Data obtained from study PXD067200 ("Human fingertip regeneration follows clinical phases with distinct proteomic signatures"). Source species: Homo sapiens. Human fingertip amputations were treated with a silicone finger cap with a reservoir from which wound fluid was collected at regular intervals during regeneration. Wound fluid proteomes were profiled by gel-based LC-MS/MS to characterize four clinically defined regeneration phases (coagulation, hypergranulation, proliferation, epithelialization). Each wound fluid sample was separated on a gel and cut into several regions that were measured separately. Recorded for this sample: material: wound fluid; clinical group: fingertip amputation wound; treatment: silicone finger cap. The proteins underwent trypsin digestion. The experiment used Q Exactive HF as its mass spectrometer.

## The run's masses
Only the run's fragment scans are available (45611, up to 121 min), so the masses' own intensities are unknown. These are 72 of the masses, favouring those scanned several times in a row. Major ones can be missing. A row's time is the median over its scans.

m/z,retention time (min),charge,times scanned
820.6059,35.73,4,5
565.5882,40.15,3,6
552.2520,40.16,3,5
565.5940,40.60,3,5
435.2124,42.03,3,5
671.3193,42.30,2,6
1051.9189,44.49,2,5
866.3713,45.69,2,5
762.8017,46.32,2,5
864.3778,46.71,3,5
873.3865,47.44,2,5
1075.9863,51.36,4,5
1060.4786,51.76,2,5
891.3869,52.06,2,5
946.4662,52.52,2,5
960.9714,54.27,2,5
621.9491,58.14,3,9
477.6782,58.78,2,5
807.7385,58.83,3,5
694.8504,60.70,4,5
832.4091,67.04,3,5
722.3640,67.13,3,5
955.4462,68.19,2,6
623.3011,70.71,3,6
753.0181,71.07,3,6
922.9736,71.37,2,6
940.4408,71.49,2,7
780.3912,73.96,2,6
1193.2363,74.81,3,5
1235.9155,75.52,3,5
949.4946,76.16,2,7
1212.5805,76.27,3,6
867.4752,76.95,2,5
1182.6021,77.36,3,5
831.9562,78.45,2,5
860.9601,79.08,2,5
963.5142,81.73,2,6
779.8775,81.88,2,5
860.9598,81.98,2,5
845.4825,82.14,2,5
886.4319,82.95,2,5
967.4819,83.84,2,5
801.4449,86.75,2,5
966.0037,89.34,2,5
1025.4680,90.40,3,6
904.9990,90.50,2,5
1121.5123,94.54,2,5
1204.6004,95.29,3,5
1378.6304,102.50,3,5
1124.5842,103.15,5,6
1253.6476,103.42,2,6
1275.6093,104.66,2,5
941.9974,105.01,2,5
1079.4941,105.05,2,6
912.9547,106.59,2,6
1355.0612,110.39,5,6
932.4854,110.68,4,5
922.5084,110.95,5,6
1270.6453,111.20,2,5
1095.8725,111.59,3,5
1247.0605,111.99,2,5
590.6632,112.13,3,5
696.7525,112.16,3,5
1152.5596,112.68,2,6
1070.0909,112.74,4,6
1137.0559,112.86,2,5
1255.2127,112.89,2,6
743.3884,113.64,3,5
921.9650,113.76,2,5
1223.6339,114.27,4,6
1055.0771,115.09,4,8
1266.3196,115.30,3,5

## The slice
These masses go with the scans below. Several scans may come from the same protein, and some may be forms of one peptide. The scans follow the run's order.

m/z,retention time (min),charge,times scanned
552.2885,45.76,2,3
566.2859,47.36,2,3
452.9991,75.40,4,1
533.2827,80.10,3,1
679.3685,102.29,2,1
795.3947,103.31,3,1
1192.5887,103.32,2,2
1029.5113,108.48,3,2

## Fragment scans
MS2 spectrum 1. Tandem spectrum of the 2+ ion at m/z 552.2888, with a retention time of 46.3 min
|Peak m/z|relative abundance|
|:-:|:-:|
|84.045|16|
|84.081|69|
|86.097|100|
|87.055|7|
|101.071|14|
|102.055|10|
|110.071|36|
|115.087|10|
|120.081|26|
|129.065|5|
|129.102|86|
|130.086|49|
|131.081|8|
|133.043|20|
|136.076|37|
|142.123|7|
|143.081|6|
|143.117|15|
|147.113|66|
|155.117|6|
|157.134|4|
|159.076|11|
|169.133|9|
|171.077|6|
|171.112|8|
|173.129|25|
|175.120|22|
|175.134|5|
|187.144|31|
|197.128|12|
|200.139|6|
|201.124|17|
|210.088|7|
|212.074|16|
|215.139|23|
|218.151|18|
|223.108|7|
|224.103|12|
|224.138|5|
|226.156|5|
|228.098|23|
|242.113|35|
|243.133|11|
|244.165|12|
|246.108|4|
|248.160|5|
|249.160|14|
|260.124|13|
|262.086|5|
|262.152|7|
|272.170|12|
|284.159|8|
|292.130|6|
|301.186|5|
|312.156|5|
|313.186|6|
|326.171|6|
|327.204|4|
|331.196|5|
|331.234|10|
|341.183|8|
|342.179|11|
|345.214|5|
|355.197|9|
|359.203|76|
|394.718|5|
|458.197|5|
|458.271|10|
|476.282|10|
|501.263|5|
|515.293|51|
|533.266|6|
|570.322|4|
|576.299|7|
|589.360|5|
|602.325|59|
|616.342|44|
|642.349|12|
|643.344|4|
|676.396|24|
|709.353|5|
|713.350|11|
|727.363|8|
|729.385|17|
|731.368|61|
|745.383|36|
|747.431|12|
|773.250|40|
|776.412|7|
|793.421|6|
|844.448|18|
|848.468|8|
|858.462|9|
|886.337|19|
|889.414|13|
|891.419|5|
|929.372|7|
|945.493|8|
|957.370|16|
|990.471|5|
Peak assignments:
84.045  imm. E-H2O
86.097  imm. L/I
102.055  imm. E
131.081  a_2
159.076  b_2
175.120  y_1
242.113  b_3-H2O
260.124  b_3
262.152  y_2
284.159  internal-VPS
341.183  internal-SGVP
342.179  y_3-NH3
355.197  b_4-H2O
359.203  y_3
458.271  y_4
515.293  y_5
602.325  y_6
713.350  y_7-H2O
727.363  b_8-H2O
731.368  y_7
745.383  b_8
844.448  y_8
945.493  y_9
Best candidate: ASTLESGVPSR
Reliability: high

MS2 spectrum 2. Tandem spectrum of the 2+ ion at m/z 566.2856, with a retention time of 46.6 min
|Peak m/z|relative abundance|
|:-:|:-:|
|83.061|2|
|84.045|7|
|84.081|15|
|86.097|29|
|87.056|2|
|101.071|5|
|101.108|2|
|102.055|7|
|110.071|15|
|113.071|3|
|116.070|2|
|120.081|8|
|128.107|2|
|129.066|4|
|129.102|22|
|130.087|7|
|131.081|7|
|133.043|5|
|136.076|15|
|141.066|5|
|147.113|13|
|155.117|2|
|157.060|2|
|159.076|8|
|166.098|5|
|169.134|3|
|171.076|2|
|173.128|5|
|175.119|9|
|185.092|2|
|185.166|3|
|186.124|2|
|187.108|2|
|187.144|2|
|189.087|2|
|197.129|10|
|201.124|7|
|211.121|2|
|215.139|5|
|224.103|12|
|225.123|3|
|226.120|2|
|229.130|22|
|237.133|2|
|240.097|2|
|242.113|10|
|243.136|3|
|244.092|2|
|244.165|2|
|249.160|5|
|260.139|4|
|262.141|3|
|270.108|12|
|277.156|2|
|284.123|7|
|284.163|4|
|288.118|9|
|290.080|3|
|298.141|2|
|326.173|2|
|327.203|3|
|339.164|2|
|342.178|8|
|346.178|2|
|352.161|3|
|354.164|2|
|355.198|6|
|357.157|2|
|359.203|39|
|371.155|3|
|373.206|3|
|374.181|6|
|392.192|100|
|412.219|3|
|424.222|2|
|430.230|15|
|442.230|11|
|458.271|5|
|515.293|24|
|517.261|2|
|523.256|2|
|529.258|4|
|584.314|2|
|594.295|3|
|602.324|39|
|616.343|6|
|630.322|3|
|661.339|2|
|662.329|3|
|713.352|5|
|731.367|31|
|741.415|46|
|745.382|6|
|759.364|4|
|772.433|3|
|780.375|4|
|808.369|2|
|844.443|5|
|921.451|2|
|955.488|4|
Relative to scan 1, the neutral mass is about 27.99 Da heavier. The peaks in common include scan 1's b_2, y_1, y_3, y_4, y_5, y_6, y_7 and y_8. Moved by the same mass: scan 1's b_3 to 288.118.
Peak assignments:
84.045  imm. E-H2O
86.097  imm. L/I
102.055  imm. E
131.081  a_2
141.066  b_2-H2O
159.076  b_2
175.119  y_1
270.108  b_3-H2O
288.118  b_3
342.178  y_3-NH3
359.203  y_3
458.271  y_4
515.293  y_5
584.314  y_6-H2O
602.324  y_6
713.352  y_7-H2O
731.367  y_7
844.443  y_8
955.488  y_9-H2O
Best candidate: AST[Formyl]LESGVPSR
Reliability: fairly high

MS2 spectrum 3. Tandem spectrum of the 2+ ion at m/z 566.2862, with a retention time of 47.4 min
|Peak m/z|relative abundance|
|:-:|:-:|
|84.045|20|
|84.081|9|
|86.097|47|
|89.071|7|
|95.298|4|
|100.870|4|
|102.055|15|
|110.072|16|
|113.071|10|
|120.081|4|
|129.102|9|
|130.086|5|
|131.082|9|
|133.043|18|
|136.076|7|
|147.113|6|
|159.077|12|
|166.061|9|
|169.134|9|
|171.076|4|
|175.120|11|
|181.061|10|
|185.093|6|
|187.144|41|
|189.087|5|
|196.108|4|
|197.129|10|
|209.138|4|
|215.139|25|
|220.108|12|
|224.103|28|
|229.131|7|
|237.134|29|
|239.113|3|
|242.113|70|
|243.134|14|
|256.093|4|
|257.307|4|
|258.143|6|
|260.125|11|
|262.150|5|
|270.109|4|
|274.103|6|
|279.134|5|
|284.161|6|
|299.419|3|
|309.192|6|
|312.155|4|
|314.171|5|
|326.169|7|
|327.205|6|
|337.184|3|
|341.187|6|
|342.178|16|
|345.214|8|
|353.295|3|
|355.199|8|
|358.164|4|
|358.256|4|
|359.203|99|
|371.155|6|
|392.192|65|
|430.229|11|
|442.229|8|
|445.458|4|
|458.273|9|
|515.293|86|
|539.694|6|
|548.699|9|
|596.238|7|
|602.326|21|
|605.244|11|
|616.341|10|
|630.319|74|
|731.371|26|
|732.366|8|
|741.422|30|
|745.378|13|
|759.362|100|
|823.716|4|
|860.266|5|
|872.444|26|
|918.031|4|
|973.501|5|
Same precursor as scan 2. A modification may sit on another residue here, which would move the fragments between the two sites. Shared peaks include that scan's b_2, y_1, y_3, y_4 and y_5.
Peak assignments:
84.045  imm. E-H2O
86.097  imm. L/I
102.055  imm. E
131.082  a_2
159.077  b_2
169.134  internal-VP-CO
171.076  internal-ST-H2O
175.120  y_1
185.093  internal-PS
187.144  internal-TL-CO
189.087  internal-ST
197.129  internal-VP
215.139  internal-TL
242.113  b_3-H2O
243.134  internal-LE
260.125  b_3
262.150  y_2
284.161  internal-VPS
341.187  y_3-H2O
342.178  y_3-NH3
355.199  b_4-H2O
359.203  y_3
458.273  y_4
515.293  y_5
630.319  y_6
759.362  y_7
872.444  y_8
973.501  y_9
Best candidate: ASTLES[Formyl]GVPSR
Reliability: fairly high

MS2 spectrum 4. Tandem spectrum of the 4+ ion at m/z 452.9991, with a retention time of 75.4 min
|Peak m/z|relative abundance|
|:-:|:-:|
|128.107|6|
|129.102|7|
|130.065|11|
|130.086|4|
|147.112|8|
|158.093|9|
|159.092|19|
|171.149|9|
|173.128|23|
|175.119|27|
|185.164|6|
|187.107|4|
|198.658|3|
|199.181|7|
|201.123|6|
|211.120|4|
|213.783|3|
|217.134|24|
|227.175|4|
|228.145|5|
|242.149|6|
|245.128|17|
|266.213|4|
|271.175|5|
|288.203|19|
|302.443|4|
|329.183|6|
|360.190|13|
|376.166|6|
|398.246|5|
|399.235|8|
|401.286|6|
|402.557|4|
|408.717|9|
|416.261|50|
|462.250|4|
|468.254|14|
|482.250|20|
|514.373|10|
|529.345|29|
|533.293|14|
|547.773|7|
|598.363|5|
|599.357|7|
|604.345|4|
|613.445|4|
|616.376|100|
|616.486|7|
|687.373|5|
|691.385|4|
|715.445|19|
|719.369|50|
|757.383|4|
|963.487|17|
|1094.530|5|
Peak assignments:
158.093  y_1-NH3
159.092  imm. W
173.128  internal-SL-CO
175.119  y_1
187.107  internal-VS
201.123  internal-SL
211.120  b_2-NH3
217.134  internal-PF-CO
228.145  b_2
242.149  internal-LQ
245.128  internal-PF
271.175  y_2-NH3
288.203  y_2
329.183  internal-SLQ
360.190  b_6^2
376.166  internal-PFM
399.235  y_3-NH3
408.717  b_7^2
416.261  y_3
482.250  b_8^2
529.345  y_4
533.293  b_5
547.773  b_9^2
598.363  y_5-H2O
616.376  y_5
715.445  y_6
719.369  b_6
963.487  b_8
1094.530  b_9
Best candidate: ARPHAWPFMVSLQLR
Reliability: high
From: Neutrophil elastase (ELANE, P08246)

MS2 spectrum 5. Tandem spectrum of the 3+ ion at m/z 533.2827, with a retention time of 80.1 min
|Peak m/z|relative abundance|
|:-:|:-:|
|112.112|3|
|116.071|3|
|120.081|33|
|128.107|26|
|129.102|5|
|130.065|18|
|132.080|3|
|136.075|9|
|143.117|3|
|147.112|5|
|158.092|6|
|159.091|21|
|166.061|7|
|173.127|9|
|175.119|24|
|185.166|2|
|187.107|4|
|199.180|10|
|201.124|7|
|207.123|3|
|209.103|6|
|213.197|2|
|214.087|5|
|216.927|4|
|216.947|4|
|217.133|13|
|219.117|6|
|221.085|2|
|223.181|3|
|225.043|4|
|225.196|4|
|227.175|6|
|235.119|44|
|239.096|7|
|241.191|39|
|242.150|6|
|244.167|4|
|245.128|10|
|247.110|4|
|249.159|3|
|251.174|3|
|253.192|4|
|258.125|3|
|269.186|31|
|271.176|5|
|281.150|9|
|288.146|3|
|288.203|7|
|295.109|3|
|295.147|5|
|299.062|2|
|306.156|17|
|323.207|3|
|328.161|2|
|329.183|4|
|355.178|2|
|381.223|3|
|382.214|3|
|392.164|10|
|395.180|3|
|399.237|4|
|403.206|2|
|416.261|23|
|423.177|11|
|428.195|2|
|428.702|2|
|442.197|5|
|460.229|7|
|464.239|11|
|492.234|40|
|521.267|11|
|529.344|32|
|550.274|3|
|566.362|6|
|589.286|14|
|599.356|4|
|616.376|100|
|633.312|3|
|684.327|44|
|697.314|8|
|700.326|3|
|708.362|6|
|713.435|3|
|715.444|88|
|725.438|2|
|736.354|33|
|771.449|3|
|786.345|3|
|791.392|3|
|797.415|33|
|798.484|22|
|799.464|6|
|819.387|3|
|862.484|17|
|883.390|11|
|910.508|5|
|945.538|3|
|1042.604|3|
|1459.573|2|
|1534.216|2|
Against scan 4, the neutral mass is about 211.14 Da lighter. The peaks in common include scan 4's y_1, y_2, y_3, y_4, y_5 and y_6. Moved by the same mass, divided by the ion's charge: that scan's b_9 to 883.390 (b_7 here), b_9^2 to 442.197 (b_7^2 here).
Peak assignments:
120.081  imm. F
158.092  y_1-NH3
159.091  imm. W
173.127  internal-SL-CO
175.119  y_1
187.107  internal-VS
201.124  internal-SL
207.123  a_2
209.103  internal-HA
217.133  internal-PF-CO
219.117  internal-M[Oxidation]V-CO
235.119  b_2
242.150  internal-LQ
245.128  internal-PF
247.110  internal-M[Oxidation]V
258.125  internal-AW
271.176  y_2-NH3
288.146  b_3-H2O
288.203  y_2
295.109  internal-FM[Oxidation]
295.147  b_5^2
306.156  b_3
329.183  internal-SLQ
355.178  internal-AWP
392.164  internal-PFM[Oxidation]
395.180  internal-HAW
399.237  y_3-NH3
416.261  y_3
442.197  b_7^2
464.239  a_4
492.234  b_4
529.344  y_4
589.286  b_5
616.376  y_5
708.362  a_6
715.444  y_6
736.354  b_6
798.484  y_7-CH4SO
819.387  b_7-CH4SO
862.484  y_7
883.390  b_7
1042.604  y_9-CH4SO
Best candidate: PHAWPFM[Oxidation]VSLQLR
Reliability: high
From: Neutrophil elastase (ELANE, P08246)

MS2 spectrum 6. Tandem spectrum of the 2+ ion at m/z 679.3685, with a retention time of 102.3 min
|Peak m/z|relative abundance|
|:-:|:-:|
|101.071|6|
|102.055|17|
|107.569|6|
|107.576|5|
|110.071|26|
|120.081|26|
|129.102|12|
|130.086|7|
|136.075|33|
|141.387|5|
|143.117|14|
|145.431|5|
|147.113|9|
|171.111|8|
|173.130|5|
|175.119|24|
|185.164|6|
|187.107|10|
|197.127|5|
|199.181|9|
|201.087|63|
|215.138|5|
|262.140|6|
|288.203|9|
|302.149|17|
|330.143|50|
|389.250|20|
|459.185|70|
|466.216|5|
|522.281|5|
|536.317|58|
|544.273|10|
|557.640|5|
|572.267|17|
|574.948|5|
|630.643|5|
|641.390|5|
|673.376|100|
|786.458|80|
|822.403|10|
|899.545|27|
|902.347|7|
Peak assignments:
101.071  imm. Q
102.055  imm. E
110.071  imm. H
120.081  imm. F
175.119  y_1
197.127  internal-TL-H2O
201.087  internal-AE
215.138  internal-TL
288.203  y_2
302.149  a_3
330.143  b_3
389.250  y_3
459.185  b_4
536.317  y_4
544.273  a_5
572.267  b_5
673.376  y_5
786.458  y_6
822.403  b_7
899.545  y_7
Best candidate: [Gln->pyro-Glu]-QFAEILHFTLR
Reliability: high
From: CYFIP-related Rac1 interactor B (CYRIB, Q9NUQ9)

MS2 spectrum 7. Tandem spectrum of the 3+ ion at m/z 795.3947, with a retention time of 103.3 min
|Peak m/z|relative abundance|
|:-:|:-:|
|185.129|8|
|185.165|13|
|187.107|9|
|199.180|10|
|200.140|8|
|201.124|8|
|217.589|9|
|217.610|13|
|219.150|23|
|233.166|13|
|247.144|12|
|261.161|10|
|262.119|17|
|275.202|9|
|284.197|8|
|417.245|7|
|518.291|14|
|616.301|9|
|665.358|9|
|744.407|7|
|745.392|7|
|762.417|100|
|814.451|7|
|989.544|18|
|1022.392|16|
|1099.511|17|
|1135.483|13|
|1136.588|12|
Peak assignments:
219.150  a_2
233.166  internal-LF-CO
247.144  b_2
261.161  internal-LF
262.119  internal-FN
417.245  y_4
518.291  y_5
665.358  y_6
744.407  y_7-H2O
745.392  y_7-NH3
762.417  y_7
989.544  y_9
1022.392  b_9
1135.483  b_10
1136.588  y_10
Best candidate: FVESDADEELLFNIPFTGNVK
Reliability: fairly high
From: PITH domain-containing protein 1 (PITHD1, Q9GZP4)

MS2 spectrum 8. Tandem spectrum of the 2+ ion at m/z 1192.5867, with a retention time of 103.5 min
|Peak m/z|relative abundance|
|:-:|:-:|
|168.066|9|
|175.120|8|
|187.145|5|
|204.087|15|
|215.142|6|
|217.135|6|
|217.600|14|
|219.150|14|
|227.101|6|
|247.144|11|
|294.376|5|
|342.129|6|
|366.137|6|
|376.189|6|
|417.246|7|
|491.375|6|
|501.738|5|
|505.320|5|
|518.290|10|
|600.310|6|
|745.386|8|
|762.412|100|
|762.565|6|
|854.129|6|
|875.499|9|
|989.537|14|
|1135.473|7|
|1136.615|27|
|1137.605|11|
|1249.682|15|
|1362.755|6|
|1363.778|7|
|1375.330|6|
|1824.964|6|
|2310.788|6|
Same neutral mass as scan 7, in a different charge state and at about the same time. Shared peaks include that scan's b_2, b_10, y_4, y_5, y_7 and y_9.
Peak assignments:
219.150  a_2
247.144  b_2
376.189  b_3
417.246  y_4
518.290  y_5
745.386  y_7-NH3
762.412  y_7
875.499  y_8
989.537  y_9
1135.473  b_10
1136.615  y_10
1249.682  y_11
1362.755  y_12
Best candidate: FVESDADEELLFNIPFTGNVK
Reliability: high
From: PITH domain-containing protein 1 (PITHD1, Q9GZP4)

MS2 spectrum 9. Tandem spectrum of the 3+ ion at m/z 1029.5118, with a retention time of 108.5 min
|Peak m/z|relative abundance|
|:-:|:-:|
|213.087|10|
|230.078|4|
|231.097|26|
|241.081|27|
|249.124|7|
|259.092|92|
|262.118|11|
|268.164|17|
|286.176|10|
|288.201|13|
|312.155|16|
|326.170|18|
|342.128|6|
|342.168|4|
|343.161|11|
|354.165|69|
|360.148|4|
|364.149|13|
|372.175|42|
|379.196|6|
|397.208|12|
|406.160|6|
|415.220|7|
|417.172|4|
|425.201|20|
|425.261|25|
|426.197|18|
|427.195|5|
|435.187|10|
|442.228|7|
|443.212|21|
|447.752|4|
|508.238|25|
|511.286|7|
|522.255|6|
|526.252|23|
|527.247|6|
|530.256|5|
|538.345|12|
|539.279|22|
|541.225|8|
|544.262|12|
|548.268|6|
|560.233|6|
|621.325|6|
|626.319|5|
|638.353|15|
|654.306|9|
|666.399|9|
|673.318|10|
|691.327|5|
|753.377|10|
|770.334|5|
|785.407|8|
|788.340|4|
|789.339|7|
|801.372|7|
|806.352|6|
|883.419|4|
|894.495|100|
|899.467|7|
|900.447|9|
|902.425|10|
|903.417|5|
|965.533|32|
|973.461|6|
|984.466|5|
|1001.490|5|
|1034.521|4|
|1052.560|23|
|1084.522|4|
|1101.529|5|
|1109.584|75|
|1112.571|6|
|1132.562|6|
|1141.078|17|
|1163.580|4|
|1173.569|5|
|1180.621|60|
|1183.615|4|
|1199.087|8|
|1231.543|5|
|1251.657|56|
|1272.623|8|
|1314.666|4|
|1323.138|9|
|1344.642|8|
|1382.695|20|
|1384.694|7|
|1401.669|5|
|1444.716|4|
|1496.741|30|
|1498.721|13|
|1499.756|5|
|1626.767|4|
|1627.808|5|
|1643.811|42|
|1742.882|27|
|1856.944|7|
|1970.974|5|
Peak assignments:
213.087  internal-DP
230.078  internal-DN
231.097  a_2
241.081  b_2-H2O
249.124  internal-TF
259.092  b_2
262.118  internal-FN
268.164  internal-LAT-H2O
286.176  internal-LAT
288.201  y_2
312.155  internal-DPV
343.161  internal-DNI
354.165  b_3-H2O
364.149  internal-TFD
372.175  b_3
415.220  a_4
425.201  b_4-H2O
425.261  y_3
426.197  internal-PVDN
435.187  internal-ATFD
442.228  internal-VDNI
443.212  b_4
447.752  y_7^2
526.252  b_5-H2O
538.345  y_4
539.279  internal-PVDNI
544.262  b_5
638.353  internal-PVDNIV
666.399  y_5
673.318  b_6-H2O
691.327  b_6
788.340  b_7-H2O
806.352  b_7
894.495  y_7
965.533  y_8
984.466  b_9-H2O
1052.560  y_9
1109.584  y_10
1132.562  y_21-NH3^2
1141.078  y_21^2
1180.621  y_11
1231.543  b_11
1251.657  y_12
1382.695  y_13
1496.741  y_14
1626.767  y_15-NH3
1643.811  y_15
1742.882  y_16
Best candidate: EELATFDPVDNIVFNMAAGSAPMQLHLR
Reliability: high
From: Apolipoprotein M (APOM, O95445)

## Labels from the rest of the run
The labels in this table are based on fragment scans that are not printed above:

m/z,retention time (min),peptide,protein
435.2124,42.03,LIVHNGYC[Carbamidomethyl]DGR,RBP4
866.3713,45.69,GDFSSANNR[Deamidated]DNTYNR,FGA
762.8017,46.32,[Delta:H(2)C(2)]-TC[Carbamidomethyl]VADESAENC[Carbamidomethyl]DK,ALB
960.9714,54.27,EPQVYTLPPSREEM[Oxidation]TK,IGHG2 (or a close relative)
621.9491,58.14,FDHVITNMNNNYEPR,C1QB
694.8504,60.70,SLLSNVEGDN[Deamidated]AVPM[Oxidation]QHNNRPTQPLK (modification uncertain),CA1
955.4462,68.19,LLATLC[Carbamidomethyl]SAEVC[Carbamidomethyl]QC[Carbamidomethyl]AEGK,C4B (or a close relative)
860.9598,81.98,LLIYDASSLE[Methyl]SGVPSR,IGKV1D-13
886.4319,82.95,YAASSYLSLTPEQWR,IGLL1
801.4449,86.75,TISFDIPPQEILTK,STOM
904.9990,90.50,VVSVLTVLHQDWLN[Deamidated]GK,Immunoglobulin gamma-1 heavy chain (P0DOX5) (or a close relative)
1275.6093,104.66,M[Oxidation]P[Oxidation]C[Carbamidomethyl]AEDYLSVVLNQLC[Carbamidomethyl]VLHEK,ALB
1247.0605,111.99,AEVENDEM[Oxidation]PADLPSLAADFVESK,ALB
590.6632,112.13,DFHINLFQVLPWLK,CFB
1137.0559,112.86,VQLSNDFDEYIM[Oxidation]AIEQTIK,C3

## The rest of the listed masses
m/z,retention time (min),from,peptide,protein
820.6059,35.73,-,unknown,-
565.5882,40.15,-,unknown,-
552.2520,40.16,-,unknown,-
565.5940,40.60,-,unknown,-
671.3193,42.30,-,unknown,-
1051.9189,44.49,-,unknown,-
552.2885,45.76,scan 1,ASTLESGVPSR,-
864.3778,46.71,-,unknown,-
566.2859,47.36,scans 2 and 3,ASTLES[Formyl]GVPSR,-
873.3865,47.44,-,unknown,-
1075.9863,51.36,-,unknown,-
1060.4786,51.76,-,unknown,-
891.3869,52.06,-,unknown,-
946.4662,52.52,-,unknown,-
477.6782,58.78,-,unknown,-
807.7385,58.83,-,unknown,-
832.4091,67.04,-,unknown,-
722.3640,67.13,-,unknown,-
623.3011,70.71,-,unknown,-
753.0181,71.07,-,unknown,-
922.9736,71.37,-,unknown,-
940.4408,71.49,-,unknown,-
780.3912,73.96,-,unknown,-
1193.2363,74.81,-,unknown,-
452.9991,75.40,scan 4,ARPHAWPFMVSLQLR,ELANE
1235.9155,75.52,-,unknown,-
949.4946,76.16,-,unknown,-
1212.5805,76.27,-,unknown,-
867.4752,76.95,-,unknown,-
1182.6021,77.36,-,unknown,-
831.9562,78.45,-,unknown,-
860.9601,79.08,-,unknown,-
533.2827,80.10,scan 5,PHAWPFM[Oxidation]VSLQLR,ELANE
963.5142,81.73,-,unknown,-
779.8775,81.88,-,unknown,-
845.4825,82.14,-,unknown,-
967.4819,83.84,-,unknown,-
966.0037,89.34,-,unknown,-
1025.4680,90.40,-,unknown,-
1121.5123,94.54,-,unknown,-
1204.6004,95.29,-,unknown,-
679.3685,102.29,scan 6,[Gln->pyro-Glu]-QFAEILHFTLR,CYRIB
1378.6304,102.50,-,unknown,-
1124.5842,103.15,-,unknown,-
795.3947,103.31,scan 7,FVESDADEELLFNIPFTGNVK,PITHD1
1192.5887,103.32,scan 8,FVESDADEELLFNIPFTGNVK,PITHD1
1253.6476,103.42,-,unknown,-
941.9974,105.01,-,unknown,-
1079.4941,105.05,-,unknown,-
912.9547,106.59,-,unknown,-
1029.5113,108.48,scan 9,EELATFDPVDNIVFNMAAGSAPMQLHLR,APOM
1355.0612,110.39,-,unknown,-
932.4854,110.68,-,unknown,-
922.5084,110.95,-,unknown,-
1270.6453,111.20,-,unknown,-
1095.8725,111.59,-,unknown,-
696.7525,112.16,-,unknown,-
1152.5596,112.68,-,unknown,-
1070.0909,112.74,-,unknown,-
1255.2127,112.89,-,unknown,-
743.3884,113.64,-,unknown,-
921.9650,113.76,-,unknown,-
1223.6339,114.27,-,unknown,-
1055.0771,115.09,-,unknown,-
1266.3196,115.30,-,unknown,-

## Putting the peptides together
- Scans 4 and 5: 2 peptides of Neutrophil elastase (ELANE, P08246). These scans cover residues 36-50 of its 267 residues.